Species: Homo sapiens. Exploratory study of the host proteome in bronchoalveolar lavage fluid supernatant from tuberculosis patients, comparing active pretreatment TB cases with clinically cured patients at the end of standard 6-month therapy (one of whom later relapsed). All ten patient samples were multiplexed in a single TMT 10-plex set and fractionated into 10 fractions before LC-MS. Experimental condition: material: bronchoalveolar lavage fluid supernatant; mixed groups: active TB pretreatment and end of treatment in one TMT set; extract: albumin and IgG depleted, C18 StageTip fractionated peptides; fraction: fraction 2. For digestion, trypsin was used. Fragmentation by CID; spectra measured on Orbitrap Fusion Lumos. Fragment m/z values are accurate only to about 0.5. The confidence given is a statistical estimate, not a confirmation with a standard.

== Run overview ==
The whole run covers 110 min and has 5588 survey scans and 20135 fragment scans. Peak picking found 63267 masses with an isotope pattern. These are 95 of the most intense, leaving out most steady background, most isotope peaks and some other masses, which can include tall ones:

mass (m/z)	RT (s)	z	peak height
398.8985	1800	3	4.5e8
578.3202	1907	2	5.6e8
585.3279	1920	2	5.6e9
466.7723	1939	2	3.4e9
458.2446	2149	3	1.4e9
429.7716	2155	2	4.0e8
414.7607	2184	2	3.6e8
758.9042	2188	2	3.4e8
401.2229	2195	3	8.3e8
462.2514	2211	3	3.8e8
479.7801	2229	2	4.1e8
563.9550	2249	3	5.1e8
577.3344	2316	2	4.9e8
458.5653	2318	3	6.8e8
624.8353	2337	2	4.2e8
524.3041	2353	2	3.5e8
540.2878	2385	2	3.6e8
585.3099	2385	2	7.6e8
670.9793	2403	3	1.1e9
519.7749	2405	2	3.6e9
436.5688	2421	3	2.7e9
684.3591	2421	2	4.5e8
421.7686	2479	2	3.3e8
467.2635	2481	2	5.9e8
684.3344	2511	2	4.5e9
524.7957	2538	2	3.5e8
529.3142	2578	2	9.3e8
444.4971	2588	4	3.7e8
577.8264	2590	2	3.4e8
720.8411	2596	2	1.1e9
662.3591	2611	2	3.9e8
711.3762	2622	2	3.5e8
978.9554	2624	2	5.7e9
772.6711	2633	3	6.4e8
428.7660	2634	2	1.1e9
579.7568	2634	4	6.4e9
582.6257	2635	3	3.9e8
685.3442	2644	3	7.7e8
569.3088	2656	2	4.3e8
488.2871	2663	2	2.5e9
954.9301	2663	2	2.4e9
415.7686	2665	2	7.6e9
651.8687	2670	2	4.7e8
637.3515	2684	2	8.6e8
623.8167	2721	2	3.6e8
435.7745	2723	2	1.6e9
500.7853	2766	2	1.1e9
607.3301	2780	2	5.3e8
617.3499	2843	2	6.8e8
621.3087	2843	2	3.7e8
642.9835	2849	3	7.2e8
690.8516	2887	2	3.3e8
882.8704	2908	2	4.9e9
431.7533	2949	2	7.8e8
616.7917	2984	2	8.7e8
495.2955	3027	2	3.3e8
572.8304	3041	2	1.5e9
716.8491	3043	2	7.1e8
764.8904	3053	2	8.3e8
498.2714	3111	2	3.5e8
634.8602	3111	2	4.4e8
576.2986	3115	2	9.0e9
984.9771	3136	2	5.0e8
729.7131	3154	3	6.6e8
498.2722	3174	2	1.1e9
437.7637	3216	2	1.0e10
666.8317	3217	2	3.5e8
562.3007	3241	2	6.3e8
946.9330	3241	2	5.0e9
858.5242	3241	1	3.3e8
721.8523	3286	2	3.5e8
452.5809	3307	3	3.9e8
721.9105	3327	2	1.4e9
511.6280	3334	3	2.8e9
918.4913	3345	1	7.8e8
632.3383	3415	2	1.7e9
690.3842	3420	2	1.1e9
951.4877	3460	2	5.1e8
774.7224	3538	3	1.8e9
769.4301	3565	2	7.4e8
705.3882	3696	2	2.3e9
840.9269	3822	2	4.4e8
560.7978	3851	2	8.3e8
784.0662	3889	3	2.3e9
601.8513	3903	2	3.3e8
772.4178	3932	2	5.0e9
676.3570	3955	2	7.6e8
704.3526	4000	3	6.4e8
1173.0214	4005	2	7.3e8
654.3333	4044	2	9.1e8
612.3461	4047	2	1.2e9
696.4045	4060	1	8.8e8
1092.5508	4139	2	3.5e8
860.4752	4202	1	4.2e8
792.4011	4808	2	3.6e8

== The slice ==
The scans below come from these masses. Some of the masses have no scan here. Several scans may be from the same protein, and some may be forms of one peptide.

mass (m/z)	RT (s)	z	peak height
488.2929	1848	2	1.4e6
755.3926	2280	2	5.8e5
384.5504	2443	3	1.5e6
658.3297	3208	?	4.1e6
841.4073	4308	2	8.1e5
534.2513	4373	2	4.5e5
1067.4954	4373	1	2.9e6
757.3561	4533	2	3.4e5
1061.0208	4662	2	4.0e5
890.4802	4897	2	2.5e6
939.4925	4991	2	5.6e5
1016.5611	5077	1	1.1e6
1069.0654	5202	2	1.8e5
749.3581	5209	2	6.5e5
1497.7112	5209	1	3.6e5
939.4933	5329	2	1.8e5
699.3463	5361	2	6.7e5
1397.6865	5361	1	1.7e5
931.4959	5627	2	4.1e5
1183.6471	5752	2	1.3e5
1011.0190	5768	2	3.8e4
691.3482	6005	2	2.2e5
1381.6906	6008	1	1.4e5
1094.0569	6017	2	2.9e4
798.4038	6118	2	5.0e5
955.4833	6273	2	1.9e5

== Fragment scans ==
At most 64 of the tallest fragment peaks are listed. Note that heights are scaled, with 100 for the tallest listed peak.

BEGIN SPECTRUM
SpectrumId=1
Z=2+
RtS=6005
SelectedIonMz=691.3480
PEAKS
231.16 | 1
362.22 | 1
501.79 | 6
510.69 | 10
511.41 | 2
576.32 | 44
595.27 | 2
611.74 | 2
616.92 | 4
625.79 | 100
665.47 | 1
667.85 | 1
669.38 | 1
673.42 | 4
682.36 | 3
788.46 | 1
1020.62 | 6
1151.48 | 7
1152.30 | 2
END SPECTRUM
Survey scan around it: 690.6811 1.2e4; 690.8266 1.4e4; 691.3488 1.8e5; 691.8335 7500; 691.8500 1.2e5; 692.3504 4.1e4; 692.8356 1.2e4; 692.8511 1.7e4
Ions assigned:
y2 +VL: 231.16
y3 +M: 362.22
b5: 788.46
b8 +TMM: 1151.48
precursor-H2O++: 682.36
b8 iso1: 1152.30
Ranking: {"(tmt)-DLDSQTMMVL": 0.85}

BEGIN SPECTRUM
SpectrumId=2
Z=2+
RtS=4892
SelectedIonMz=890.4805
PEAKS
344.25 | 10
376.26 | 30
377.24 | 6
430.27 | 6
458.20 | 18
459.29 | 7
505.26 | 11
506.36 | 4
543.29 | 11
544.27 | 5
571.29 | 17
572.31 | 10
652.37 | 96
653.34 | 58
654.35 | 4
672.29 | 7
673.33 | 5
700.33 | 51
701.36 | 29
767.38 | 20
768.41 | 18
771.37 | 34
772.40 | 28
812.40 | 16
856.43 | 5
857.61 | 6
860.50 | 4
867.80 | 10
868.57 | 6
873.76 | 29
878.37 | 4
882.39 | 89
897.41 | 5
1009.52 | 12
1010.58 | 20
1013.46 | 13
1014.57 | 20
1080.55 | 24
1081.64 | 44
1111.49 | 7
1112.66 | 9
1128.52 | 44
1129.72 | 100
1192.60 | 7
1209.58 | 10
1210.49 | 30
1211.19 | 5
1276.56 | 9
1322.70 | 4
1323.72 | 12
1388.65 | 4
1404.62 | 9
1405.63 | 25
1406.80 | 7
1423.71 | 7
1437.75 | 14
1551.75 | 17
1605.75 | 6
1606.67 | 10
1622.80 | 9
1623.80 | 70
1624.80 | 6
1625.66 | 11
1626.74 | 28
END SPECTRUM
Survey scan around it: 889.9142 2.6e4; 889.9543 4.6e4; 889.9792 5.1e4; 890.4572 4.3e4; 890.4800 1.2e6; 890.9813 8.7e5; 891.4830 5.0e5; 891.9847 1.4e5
Ions assigned:
y1 +K(tmt): 376.26
y2 +E: 505.26
y3 +F: 652.37
y4 +D: 767.38
y6 +LE: 1009.52
y7 +A: 1080.55
y8 +E: 1209.58
y9 +L: 1322.70
b1 +(tmt)-N: 344.25
b2 +N: 458.20
b3 +L: 571.29
b4 +E: 700.33
b5 +A: 771.37
b7 +LE: 1013.46
b8 +D: 1128.52
b10 +FE: 1404.62
y5-H2O: 878.37
y8-NH3: 1192.60
b8-NH3: 1111.49
a2: 430.27
a3: 543.29
a4: 672.29
a6: 856.43
precursor-NH3++: 882.39
y1 iso1: 377.24
b2 iso1: 459.29
y2 iso1: 506.36
b4 iso1: 701.36
Ranking: {"(tmt)-NNLEALEDFEK(tmt)": 0.99}

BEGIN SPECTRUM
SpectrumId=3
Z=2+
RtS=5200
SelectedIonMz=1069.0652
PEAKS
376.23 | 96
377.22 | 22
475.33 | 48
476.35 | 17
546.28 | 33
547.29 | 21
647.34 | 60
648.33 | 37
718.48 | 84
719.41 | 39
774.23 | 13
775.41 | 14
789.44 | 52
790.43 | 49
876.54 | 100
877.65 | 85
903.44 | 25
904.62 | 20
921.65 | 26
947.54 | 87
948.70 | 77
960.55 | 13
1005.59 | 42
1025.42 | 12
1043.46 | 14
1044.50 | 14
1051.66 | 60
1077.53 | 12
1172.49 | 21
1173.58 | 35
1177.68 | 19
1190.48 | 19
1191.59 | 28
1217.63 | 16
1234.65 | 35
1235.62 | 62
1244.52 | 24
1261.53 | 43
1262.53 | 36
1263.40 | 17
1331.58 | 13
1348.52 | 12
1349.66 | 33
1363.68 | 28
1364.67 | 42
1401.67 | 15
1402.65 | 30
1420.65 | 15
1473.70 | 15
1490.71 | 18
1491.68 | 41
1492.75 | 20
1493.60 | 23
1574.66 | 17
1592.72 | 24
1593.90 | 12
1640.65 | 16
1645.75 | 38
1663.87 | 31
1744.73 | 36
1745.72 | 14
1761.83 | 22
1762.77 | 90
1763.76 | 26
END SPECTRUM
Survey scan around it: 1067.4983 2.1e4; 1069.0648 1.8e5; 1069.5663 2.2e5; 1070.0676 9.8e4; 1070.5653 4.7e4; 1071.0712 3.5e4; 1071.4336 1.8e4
Ions assigned:
y1 +K(tmt): 376.23
y2 +V: 475.33
y3 +A: 546.28
y4 +T: 647.34
y5 +A: 718.48
y6 +A: 789.44
y7 +S: 876.54
y8 +A: 947.54
y10 +TE: 1177.68
y11 +G: 1234.65
y12 +E: 1363.68
y13 +E: 1492.75
b7: 774.23
b8 +E: 903.44
b9 +G: 960.55
b11 +TE: 1190.48
b12 +A: 1261.53
b13 +S: 1348.52
b15 +AA: 1490.71
b18 +TAV: 1761.83
y11-NH3: 1217.63
b10-H2O: 1043.46
b11-H2O: 1172.49
b14-H2O: 1401.67
y1 iso1: 377.22
y2 iso1: 476.35
y5 iso1: 719.41
b12 iso1: 1262.53
y13 iso1: 1493.60
Ranking: {"AVLDVFEEGTEASAATAVK(tmt)": 0.99}

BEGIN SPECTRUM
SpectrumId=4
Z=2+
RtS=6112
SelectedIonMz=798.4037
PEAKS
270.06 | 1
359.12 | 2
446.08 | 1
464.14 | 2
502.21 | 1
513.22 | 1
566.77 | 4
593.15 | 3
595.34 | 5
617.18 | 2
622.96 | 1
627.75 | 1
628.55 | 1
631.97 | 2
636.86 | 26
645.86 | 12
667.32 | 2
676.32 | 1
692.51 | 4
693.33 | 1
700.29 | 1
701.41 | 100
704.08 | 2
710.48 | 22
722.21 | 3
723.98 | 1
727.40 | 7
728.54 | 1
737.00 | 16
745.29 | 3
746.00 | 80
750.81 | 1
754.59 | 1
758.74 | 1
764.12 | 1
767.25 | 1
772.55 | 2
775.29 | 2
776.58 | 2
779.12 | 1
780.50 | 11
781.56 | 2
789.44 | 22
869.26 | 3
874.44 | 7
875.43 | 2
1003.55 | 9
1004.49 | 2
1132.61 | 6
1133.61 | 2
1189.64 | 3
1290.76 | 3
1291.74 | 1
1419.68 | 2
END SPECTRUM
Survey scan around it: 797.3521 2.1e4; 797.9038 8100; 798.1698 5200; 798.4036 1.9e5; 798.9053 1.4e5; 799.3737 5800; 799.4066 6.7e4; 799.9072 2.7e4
Ions assigned:
y5: 464.14
y6 +E: 593.15
y7 +E: 722.21
y8 +F: 869.26
b5: 727.40
b6 +F: 874.44
b7 +E: 1003.55
b8 +E: 1132.61
b9 +G: 1189.64
b10 +T: 1290.76
b11 +E: 1419.68
b5-NH3 or b11++: 710.48
precursor-H2O++: 789.44
b5 iso1: 728.54
b6 iso1: 875.43
b7 iso1: 1004.49
b8 iso1: 1133.61
b10 iso1: 1291.74
Ranking: {"(tmt)-AVLDVFEEGTEAS": 0.90}

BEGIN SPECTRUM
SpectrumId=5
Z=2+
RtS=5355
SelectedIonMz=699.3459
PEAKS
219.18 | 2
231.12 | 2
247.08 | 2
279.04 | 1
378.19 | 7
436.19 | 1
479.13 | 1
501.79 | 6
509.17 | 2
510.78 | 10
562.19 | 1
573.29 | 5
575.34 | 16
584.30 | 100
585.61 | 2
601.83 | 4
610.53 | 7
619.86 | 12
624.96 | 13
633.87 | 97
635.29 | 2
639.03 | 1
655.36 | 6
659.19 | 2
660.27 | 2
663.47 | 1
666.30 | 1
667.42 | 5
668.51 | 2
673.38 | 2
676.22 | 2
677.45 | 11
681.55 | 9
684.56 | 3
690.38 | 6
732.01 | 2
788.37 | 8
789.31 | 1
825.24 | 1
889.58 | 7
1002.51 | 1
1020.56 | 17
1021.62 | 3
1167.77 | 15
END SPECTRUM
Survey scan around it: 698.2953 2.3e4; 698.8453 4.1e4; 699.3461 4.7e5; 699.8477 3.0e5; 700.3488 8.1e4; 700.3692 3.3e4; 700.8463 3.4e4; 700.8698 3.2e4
Relative to scan 1, this peptide measures about 16.00 Da heavier. Shared peaks include that scan's b5 and y2. Moved by the same mass: scan 1's b8 to 1167.77, y3 to 378.19.
Ions assigned:
y2 +VL: 231.12
y3 +M(ox): 378.19
y5 +TM: 610.53
b3 +(tmt)-DLD: 573.29
b4 +S: 660.27
b5 +Q: 788.37
b6 +T: 889.58
b7 +M: 1020.56
b8 +M(ox): 1167.77
precursor-H2O++: 690.38
b5 iso1: 789.31
b7 iso1: 1021.62
Ranking: {"(tmt)-DLDSQTMM(ox)VL": 0.90}

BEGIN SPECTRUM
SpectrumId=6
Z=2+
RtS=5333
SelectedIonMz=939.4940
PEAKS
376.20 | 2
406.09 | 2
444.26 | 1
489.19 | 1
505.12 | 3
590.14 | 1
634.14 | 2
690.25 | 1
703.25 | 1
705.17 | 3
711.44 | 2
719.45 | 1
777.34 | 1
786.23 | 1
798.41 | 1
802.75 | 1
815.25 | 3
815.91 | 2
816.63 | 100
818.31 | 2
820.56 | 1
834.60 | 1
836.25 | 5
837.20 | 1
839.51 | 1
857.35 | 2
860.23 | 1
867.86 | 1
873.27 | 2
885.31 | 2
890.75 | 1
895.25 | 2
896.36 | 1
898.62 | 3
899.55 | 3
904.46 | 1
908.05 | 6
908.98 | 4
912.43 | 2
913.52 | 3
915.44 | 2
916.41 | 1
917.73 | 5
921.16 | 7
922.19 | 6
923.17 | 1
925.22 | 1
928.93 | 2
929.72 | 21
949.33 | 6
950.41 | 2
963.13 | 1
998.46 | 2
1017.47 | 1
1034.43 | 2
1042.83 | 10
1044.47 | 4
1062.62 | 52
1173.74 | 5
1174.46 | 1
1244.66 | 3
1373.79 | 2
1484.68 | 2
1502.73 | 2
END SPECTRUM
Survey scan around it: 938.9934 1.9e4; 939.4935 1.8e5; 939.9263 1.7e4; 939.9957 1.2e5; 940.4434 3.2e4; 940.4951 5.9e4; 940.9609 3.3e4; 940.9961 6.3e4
Ions assigned:
y1 +K(tmt): 376.20
y5: 816.63
y6 +L: 929.72
y7 +L: 1042.83
y8 +M: 1173.74
y9 +A: 1244.66
y10 +E: 1373.79
b4: 505.12
b6 +EA: 705.17
b7 +M: 836.25
b8 +L: 949.33
b9 +L: 1062.62
b13: 1502.73
b7-H2O: 818.31
b9-H2O: 1044.47
b7 iso1: 837.20
b8 iso1: 950.41
Ranking: {"M(ox)EEVEAMLLPETLK(tmt)": 0.99}

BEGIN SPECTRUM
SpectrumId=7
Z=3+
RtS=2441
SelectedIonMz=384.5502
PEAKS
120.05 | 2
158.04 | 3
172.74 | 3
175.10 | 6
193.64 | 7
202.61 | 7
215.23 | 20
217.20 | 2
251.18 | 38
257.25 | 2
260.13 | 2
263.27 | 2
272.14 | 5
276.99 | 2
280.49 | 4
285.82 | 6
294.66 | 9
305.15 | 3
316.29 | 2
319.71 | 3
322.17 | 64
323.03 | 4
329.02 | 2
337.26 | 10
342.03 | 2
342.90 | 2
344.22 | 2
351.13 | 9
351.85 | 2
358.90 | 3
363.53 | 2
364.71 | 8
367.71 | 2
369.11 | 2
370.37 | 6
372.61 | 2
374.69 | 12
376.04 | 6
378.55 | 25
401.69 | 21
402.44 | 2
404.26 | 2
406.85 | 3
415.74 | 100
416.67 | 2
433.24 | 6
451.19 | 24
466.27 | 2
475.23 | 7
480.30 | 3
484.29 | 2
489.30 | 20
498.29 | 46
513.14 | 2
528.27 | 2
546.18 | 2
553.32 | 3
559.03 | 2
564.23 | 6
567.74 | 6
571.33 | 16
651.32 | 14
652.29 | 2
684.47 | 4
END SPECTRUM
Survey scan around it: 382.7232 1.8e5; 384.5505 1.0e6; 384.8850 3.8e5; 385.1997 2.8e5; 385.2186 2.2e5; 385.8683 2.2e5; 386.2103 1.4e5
Ions assigned:
y1 +R: 175.10
y2 +F: 322.17
y3 +E: 451.19
y4 +L: 564.23
y5 +S: 651.32
b2++ +(tmt)-RD: 251.18
b3++ +S: 294.66
b4++ +L: 351.13
b5++ +E: 415.74
b6++ +F: 489.30
y1-NH3: 158.04
y2-NH3: 305.15
y3-H2O: 433.24
y6-H2O++: 374.69
b2-NH3: 484.29
b3-NH3: 571.33
precursor-H2O+++: 378.55
y5 iso1: 652.29
Ranking: {"(tmt)-RDSLEFR": 0.99}

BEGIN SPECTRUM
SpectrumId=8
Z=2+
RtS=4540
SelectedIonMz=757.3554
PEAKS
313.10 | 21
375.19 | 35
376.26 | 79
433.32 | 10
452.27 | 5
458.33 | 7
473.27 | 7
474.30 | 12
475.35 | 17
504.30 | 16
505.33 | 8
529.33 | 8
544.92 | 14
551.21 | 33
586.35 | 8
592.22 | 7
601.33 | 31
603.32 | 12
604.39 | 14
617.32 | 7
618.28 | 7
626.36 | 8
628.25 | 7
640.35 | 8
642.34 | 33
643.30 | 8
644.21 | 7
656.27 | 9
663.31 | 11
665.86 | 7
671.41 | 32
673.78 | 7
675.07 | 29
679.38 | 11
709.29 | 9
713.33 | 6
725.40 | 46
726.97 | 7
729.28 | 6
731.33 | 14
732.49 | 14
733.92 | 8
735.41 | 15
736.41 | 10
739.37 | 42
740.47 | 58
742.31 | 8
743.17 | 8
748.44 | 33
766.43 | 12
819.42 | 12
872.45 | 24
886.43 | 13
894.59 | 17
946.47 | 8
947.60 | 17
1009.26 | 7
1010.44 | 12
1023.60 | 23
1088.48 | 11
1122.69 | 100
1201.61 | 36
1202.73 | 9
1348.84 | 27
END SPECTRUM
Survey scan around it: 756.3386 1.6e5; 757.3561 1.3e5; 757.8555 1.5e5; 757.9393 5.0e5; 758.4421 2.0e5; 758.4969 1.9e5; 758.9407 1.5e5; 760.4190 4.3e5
Ions assigned:
y2 +FM(ox): 313.10
y5 +SDL: 628.25
b2 +(tmt)-EV: 458.33
b3 +Q: 586.35
b6 +GNE: 886.43
b8 +SD: 1088.48
b9 +L: 1201.61
b10 +F: 1348.84
b4-NH3: 626.36
b5-H2O: 739.37
a5: 729.28
precursor-H2O++: 748.44
b9 iso1: 1202.73
Ranking: {"(tmt)-EVQGNESDLFM(ox)": 0.99}

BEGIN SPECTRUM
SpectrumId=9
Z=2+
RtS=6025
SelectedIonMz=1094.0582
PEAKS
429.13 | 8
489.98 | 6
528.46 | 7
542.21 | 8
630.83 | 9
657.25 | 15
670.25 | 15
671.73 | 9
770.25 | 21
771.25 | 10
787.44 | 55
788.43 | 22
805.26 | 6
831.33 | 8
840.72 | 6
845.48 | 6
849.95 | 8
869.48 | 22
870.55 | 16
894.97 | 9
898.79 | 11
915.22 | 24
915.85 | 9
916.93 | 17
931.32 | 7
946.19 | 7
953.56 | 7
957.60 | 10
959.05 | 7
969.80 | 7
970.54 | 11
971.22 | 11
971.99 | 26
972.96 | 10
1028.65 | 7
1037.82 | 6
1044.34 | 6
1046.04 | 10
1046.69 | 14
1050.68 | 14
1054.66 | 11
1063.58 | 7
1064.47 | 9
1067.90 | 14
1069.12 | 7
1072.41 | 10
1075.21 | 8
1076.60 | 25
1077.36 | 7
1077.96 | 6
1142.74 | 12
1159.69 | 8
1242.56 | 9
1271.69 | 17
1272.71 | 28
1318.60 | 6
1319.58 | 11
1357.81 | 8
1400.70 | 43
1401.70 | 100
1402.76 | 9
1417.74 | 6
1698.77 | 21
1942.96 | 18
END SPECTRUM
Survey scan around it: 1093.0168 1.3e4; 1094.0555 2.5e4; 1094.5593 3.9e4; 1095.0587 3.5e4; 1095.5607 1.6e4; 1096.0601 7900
Ions assigned:
y7: 787.44
y12: 1318.60
y13 +V: 1417.74
b2 +(tmt)-AQ: 429.13
b3 +V: 528.46
b4 +E: 657.25
b6 +IV: 869.48
b7 +T: 970.54
b9 +DG: 1142.74
b10 +E: 1271.69
b11 +E: 1400.70
b7-NH3: 953.56
y7 iso1: 788.43
Ranking: {"(tmt)-AQVEIVTDGEEPAEMIQV": 0.99}

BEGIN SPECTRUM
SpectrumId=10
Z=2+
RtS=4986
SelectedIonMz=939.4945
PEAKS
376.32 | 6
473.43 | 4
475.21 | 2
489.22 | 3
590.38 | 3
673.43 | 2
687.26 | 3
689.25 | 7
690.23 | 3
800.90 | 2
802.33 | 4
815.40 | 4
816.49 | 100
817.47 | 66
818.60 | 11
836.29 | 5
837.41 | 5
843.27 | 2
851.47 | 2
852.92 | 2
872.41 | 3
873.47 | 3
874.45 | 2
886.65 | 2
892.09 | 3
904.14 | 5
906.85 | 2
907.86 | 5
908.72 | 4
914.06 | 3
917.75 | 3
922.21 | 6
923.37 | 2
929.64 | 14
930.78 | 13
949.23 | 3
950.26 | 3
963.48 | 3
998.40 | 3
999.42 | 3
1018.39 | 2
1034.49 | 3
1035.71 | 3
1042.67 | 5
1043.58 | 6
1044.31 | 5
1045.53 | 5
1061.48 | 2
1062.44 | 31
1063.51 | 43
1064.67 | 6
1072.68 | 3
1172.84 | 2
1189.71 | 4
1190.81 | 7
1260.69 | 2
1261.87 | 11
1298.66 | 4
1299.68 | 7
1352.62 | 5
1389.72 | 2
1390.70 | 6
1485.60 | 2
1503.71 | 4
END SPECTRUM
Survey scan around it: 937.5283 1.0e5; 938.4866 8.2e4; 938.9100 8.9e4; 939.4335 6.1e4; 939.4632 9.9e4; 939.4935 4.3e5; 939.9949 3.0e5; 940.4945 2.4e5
Same precursor as scan 6, but 6 min earlier. A modification may sit on another residue here, which would move the fragments between the two sites. The peaks in common include that scan's b7, b9, y1, y5, y6 and y7.
Ions assigned:
y1 +K(tmt): 376.32
y3 +TL: 590.38
y5 +PE: 816.49
y6 +L: 929.64
y7 +L: 1042.67
y8 +M(ox): 1189.71
y9 +A: 1260.69
b4: 489.22
b6 +EA: 689.25
b7 +M(ox): 836.29
b9 +LL: 1062.44
a9: 1034.49
b6 iso1: 690.23
y5 iso1: 817.47
Ranking: {"MEEVEAM(ox)LLPETLK(tmt)": 0.99}

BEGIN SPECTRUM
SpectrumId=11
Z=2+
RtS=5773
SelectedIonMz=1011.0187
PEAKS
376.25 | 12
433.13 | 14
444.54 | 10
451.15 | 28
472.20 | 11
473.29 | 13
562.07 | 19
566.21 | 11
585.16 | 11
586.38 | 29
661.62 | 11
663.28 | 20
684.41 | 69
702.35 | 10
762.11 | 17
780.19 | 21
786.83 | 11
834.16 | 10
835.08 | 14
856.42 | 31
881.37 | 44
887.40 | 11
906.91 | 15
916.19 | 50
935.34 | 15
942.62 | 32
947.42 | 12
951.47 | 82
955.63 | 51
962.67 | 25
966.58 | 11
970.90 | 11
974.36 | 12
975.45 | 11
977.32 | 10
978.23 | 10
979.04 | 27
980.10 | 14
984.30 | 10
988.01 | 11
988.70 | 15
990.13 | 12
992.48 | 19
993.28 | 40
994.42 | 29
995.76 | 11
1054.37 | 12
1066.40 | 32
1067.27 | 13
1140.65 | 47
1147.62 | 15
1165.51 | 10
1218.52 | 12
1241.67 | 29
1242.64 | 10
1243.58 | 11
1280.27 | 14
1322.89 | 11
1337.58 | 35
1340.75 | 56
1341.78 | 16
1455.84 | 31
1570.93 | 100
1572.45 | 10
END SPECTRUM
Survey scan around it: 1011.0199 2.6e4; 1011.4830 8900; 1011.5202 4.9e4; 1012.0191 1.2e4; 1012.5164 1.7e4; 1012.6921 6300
Ions assigned:
y4: 451.15
y5 +D: 566.21
y7 +VD: 780.19
y8 +T: 881.37
y10 +GQ: 1066.40
y11 +V: 1165.51
y13 +GD: 1337.58
b2 +(tmt)-EI: 472.20
b4 +LV: 684.41
b6 +GD: 856.42
b7 +V: 955.63
b9 +GQ: 1140.65
b10 +T: 1241.67
b11 +V: 1340.75
b12 +D: 1455.84
b13 +D: 1570.93
y6-H2O: 663.28
y10 iso1: 1067.27
b10 iso1: 1242.64
b11 iso1: 1341.78
Ranking: {"(tmt)-EILVGDVGQTVDDPYAT": 0.99}

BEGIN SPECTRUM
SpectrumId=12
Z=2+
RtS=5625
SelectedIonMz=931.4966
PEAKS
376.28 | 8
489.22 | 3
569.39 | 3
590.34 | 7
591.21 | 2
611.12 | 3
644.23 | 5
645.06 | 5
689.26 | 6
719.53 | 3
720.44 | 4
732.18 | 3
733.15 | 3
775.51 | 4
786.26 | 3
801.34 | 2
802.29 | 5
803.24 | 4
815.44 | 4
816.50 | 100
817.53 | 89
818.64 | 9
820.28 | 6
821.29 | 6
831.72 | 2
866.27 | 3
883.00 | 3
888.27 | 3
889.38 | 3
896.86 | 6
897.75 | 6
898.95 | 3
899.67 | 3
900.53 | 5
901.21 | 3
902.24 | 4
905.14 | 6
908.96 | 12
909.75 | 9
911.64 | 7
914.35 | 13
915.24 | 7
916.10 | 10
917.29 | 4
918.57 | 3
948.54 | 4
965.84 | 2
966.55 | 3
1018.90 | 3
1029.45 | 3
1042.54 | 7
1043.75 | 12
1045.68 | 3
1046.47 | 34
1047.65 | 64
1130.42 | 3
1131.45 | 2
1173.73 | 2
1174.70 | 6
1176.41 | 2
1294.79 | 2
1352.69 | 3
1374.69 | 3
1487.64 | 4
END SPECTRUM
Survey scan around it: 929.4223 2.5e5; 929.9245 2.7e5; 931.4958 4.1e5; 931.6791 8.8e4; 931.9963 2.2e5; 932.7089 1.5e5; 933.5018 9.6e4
Against scan 6, the neutral mass is about 15.99 Da lighter. Recurring here: that scan's y1, y5 and y8. Moved by the same mass: that scan's b4 to 489.22, b6 to 689.26, b7 to 820.28, b9 to 1046.47.
Ions assigned:
y1 +K(tmt): 376.28
y3 +TL: 590.34
y4 +E: 719.53
y5 +P: 816.50
y8 +MLL: 1173.73
b4: 489.22
b6 +EA: 689.26
b7 +M: 820.28
b9 +LL: 1046.47
y6-H2O: 911.64
b7-H2O: 802.29
y3 iso1: 591.21
Ranking: {"MEEVEAMLLPETLK(tmt)": 0.99}

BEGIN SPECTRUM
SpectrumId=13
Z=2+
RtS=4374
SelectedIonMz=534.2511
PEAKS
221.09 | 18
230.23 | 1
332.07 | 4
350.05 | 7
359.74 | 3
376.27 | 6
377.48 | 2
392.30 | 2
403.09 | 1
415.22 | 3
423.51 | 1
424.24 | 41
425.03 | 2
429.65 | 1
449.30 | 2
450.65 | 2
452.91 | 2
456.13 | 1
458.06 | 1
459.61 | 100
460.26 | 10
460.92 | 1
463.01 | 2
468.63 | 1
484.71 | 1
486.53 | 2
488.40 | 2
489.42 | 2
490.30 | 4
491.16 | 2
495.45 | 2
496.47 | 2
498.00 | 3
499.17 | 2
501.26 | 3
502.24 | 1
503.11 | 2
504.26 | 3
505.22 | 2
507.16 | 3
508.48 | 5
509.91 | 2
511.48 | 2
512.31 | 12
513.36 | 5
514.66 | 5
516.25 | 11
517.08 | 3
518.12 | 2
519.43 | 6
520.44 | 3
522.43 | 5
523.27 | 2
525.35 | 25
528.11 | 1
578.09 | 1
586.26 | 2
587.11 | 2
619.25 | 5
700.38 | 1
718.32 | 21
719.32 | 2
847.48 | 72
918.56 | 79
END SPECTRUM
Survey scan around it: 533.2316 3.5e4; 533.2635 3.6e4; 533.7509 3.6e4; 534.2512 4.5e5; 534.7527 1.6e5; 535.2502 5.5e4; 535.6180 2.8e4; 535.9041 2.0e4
Ions assigned:
y2 +AM: 221.09
y3 +E: 350.05
b2 +(tmt)-ME: 490.30
b3 +E: 619.25
b4 +V: 718.32
b5 +E: 847.48
b6 +A: 918.56
y3-H2O: 332.07
precursor-H2O++: 525.35
b4 iso1: 719.32
Ranking: {"(tmt)-MEEVEAM": 0.98}

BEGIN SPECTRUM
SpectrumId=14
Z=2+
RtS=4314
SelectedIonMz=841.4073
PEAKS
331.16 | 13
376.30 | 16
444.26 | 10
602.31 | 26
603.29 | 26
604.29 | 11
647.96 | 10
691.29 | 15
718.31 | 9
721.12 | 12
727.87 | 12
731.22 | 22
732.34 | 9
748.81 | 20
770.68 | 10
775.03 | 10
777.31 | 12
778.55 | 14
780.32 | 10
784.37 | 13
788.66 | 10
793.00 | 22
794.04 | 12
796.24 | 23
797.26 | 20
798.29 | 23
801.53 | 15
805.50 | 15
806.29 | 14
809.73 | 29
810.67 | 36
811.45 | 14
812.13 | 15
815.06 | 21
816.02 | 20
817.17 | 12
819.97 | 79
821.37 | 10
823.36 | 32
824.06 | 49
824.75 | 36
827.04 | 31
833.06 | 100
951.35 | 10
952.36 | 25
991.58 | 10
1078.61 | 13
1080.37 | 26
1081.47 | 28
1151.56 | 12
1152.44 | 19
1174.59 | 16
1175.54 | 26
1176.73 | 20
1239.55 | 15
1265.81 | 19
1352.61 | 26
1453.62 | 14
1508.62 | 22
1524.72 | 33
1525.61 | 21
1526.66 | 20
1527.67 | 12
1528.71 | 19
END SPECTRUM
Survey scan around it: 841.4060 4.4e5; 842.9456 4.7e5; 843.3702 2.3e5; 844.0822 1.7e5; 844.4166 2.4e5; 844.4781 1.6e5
Ions assigned:
y5: 602.31
y6 +E: 731.22
y8 +ME: 991.58
y9 +S: 1078.61
b1 +(tmt)-T: 331.16
b2 +L: 444.26
b4 +C(cam)S: 691.29
b6 +ME: 951.35
b7 +E: 1080.37
b8 +A: 1151.56
y6 iso1: 732.34
Ranking: {"(tmt)-TLC(cam)SMEEAINER": 0.99}

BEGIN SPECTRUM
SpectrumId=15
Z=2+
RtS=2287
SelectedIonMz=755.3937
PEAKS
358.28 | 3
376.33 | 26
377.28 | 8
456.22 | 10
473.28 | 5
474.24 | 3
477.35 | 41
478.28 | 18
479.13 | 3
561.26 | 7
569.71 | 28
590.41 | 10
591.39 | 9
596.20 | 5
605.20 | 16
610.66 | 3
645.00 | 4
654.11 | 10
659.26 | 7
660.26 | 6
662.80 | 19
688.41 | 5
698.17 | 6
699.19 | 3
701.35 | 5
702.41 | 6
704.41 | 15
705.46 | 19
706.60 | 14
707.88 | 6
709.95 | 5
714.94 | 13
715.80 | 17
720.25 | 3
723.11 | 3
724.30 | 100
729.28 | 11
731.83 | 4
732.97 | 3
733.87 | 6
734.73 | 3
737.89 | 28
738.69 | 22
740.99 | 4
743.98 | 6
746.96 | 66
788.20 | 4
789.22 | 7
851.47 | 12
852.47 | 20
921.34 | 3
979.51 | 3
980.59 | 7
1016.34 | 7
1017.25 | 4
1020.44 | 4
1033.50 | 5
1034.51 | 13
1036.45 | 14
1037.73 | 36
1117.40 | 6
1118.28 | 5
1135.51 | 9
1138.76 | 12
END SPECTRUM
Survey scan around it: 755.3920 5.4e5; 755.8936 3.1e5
Ions assigned:
y1 +K(tmt): 376.33
y2 +T: 477.35
y3 +L: 590.41
y4 +N: 704.41
y5 +M(ox): 851.47
y6 +Q: 979.51
y7 +G: 1036.45
y10++ +DAT: 662.80
b5: 474.24
b7 +GQ: 659.26
b10 +M(ox)NL: 1033.50
y1-H2O: 358.28
b5-H2O: 456.22
b8-NH3: 789.22
b10-NH3: 1016.34
b11-NH3: 1117.40
y1 iso1: 377.28
y2 iso1: 478.28
b10-NH3 iso1: 1017.25
b11-NH3 iso1: 1118.28
Ranking: {"VSDATGQM(ox)NLTK(tmt)": 0.99}

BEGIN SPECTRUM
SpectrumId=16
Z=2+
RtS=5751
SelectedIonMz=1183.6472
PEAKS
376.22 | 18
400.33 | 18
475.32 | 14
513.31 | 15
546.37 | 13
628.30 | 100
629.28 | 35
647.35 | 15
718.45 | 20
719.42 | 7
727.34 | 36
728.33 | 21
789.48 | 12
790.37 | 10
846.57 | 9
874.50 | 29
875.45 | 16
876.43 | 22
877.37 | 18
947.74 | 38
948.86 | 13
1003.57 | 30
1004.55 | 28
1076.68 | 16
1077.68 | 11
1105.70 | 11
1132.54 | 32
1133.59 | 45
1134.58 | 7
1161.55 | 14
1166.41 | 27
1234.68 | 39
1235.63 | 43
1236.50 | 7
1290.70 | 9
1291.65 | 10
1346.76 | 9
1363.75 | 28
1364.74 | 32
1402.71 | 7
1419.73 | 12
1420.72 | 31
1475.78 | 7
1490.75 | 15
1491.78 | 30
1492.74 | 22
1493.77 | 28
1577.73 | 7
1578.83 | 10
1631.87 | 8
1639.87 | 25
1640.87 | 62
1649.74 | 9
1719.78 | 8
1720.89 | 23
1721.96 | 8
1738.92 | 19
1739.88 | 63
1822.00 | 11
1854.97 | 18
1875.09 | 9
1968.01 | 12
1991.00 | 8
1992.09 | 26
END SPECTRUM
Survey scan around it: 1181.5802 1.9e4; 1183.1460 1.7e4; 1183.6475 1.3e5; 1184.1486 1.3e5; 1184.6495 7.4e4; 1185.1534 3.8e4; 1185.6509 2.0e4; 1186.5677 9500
Against scan 3, the neutral mass is about 229.16 Da heavier. Recurring here: that scan's y4, y5, y6, y7, y8, y11, y12 and y13. Moved by the same mass: scan 3's b7 to 1003.57, b8 to 1132.54, b11 to 1419.73, b12 to 1490.75, b13 to 1577.73.
Ions assigned:
y1 +K(tmt): 376.22
y2 +V: 475.32
y3 +A: 546.37
y4 +T: 647.35
y5 +A: 718.45
y6 +A: 789.48
y7 +S: 876.43
y8 +A: 947.74
y9 +E: 1076.68
y11 +GT: 1234.68
y12 +E: 1363.75
y13 +E: 1492.74
y14 +F: 1639.87
y15 +V: 1738.92
b2 +(tmt)-AV: 400.33
b3 +L: 513.31
b4 +D: 628.30
b5 +V: 727.34
b6 +F: 874.50
b7 +E: 1003.57
b8 +E: 1132.54
b10 +GT: 1290.70
b11 +E: 1419.73
b12 +A: 1490.75
b13 +S: 1577.73
b15 +AA: 1719.78
b18 +TAV: 1991.00
y12-NH3: 1346.76
y13-NH3: 1475.78
y15-H2O: 1720.89
b11-NH3: 1402.71
a6: 846.57
b4 iso1: 629.28
y5 iso1: 719.42
b5 iso1: 728.33
b6 iso1: 875.45
y8 iso1: 948.86
y9 iso1: 1077.68
b10 iso1: 1291.65
y15-H2O iso1: 1721.96
Ranking: {"(tmt)-AVLDVFEEGTEASAATAVK(tmt)": 0.99}

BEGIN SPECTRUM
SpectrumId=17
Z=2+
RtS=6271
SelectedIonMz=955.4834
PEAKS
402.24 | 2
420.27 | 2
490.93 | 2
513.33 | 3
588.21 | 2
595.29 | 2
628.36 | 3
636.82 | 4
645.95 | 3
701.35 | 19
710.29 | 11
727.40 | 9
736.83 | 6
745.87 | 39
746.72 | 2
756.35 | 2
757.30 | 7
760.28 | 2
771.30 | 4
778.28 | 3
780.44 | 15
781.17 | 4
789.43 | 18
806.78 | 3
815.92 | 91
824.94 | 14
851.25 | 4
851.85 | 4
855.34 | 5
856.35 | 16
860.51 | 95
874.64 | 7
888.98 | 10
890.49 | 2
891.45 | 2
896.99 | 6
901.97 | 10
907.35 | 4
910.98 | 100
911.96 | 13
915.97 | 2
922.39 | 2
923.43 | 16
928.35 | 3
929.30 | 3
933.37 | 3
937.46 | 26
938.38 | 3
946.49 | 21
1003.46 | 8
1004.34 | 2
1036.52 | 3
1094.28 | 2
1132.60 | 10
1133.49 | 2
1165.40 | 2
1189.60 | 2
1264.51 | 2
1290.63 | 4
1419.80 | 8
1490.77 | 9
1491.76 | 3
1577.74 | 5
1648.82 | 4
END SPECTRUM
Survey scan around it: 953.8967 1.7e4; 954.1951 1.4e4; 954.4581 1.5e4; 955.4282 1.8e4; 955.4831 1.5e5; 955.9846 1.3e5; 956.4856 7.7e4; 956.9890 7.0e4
Relative to scan 4, this peptide measures about 314.16 Da heavier. The peaks in common include that scan's b5, b6, b7, b8, b9, b10 and b11. Moved by the same mass: that scan's y5 to 778.28 (y9 here), y6 to 907.35 (y10 here), y7 to 1036.52 (y11 here).
Ions assigned:
y5: 420.27
y9: 778.28
y10 +E: 907.35
y11 +E: 1036.52
b3 +(tmt)-AVL: 513.33
b4 +D: 628.36
b5 +V: 727.40
b6 +F: 874.64
b7 +E: 1003.46
b8 +E: 1132.60
b9 +G: 1189.60
b10 +T: 1290.63
b11 +E: 1419.80
b12 +A: 1490.77
b13 +S: 1577.74
b14 +A: 1648.82
y5-H2O: 402.24
y9-H2O: 760.28
y12-H2O: 1165.40
y13-H2O: 1264.51
b6-H2O: 856.35
precursor-H2O++: 946.49
b7 iso1: 1004.34
b8 iso1: 1133.49
b12 iso1: 1491.76
Ranking: {"(tmt)-AVLDVFEEGTEASAATA": 0.99}

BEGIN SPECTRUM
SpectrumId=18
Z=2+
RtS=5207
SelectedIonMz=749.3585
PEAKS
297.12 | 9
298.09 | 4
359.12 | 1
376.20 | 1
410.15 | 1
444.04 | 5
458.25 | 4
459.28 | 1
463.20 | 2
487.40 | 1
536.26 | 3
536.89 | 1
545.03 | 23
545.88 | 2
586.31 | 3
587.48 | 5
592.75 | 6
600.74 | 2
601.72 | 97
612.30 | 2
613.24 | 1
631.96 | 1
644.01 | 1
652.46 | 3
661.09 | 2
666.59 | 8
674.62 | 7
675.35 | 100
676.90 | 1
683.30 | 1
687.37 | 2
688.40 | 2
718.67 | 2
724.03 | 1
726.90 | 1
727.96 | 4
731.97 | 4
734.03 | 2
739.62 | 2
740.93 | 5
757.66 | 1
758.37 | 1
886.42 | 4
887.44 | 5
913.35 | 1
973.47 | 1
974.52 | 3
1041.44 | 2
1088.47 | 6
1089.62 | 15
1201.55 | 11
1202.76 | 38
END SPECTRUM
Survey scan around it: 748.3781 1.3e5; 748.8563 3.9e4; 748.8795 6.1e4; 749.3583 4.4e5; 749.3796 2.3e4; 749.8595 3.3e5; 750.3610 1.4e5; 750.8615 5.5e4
Compared with scan 8, this peptide measures about 15.99 Da lighter. Shared peaks include that scan's b2, b3, b6, b8 and b9. Moved by the same mass: that scan's y2 to 297.12, y5 to 612.30.
Ions assigned:
y2 +FM: 297.12
y3 +L: 410.15
y5 +SD: 612.30
b2 +(tmt)-EV: 458.25
b3 +Q: 586.31
b6 +GNE: 886.42
b7 +S: 973.47
b8 +D: 1088.47
b9 +L: 1201.55
b2 iso1: 459.28
Ranking: {"(tmt)-EVQGNESDLFM": 0.90}

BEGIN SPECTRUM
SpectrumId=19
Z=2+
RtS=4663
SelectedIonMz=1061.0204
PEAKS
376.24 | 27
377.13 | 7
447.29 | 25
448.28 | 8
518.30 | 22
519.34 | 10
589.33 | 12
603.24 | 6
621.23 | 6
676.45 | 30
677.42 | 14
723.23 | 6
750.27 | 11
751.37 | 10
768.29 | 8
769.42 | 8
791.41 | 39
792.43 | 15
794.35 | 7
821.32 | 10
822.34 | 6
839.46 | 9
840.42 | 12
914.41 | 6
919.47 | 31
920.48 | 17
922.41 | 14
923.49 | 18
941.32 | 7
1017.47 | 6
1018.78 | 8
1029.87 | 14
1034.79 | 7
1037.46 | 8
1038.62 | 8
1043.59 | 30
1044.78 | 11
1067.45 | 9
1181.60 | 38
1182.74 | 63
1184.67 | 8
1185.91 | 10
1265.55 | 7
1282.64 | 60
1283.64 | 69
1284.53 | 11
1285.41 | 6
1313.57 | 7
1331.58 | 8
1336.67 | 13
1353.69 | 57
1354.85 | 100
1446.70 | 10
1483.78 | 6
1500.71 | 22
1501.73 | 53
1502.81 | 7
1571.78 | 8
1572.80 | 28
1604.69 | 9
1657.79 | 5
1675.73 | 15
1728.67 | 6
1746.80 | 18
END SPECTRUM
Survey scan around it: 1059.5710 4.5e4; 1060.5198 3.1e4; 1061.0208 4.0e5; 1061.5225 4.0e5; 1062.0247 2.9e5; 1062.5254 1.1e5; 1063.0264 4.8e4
Ions assigned:
y1 +K(tmt): 376.24
y2 +A: 447.29
y3 +A: 518.30
y4 +A: 589.33
y5 +S: 676.45
y6 +D: 791.41
y7 +Q: 919.47
y9 +DF: 1181.60
y10 +T: 1282.64
y11 +A: 1353.69
y12 +F: 1500.71
y13 +A: 1571.78
b6: 621.23
b7 +F: 768.29
b8 +A: 839.46
y10-NH3: 1265.55
y11-NH3: 1336.67
y12-NH3: 1483.78
b6-H2O: 603.24
b7-H2O: 750.27
b8-H2O: 821.32
b9-H2O: 922.41
b10-H2O: 1037.46
b12-NH3: 1313.57
b16-NH3: 1657.79
b17-NH3: 1728.67
y1 iso1: 377.13
y2 iso1: 448.28
y3 iso1: 519.34
y6 iso1: 792.43
y7 iso1: 920.48
Ranking: {"LYGSEAFATDFQDSAAAK(tmt)": 0.99}

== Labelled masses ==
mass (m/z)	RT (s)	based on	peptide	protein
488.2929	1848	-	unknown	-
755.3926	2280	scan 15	VSDATGQM(ox)NLTK(tmt)	CAPG
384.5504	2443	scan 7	(tmt)-RDSLEFR	SERPINA3
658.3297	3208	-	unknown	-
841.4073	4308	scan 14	(tmt)-TLC(cam)SMEEAINER	RETN
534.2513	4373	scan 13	(tmt)-MEEVEAM	SERPINA3
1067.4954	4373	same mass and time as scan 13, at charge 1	(tmt)-MEEVEAM	SERPINA3
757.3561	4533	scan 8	(tmt)-EVQGNESDLFM(ox)	CAPG
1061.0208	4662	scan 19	LYGSEAFATDFQDSAAAK(tmt)	SERPINA3
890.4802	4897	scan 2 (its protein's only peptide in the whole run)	(tmt)-NNLEALEDFEK(tmt)	LCN1 (or a close relative) (rests on one peptide)
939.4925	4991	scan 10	MEEVEAM(ox)LLPETLK(tmt)	SERPINA3
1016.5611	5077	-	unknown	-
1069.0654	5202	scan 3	AVLDVFEEGTEASAATAVK(tmt)	SERPINA3
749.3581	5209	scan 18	(tmt)-EVQGNESDLFM	CAPG
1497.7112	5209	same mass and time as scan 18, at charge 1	(tmt)-EVQGNESDLFM	CAPG
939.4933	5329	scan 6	M(ox)EEVEAMLLPETLK(tmt)	SERPINA3
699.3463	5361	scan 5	(tmt)-DLDSQTMM(ox)VL	SERPINA3
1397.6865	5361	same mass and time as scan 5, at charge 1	(tmt)-DLDSQTMM(ox)VL	SERPINA3
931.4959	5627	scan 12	MEEVEAMLLPETLK(tmt)	SERPINA3
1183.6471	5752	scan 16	(tmt)-AVLDVFEEGTEASAATAVK(tmt)	SERPINA3
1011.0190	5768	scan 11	(tmt)-EILVGDVGQTVDDPYAT	CFL1
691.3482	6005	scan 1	(tmt)-DLDSQTMMVL	SERPINA3
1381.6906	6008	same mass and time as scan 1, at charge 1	(tmt)-DLDSQTMMVL	SERPINA3
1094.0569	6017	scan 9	(tmt)-AQVEIVTDGEEPAEMIQV	CAPG
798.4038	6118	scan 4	(tmt)-AVLDVFEEGTEAS	SERPINA3
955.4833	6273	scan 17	(tmt)-AVLDVFEEGTEASAATA	SERPINA3

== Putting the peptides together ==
- Scans 1, 3, 4, 5, 6, 7, 10, 12, 13, 16, 17 and 19: 8 peptides of Alpha-1-antichymotrypsin (SERPINA3, P01011). These scans cover residues 160-177, 198-207, 284-297, 300-306 and 361-379 of its 423 residues.
- Scans 8, 9, 15 and 18: 3 peptides of Macrophage-capping protein (CAPG, P40121). These scans cover residues 97-107, 206-223 and 254-265 of its 348 residues.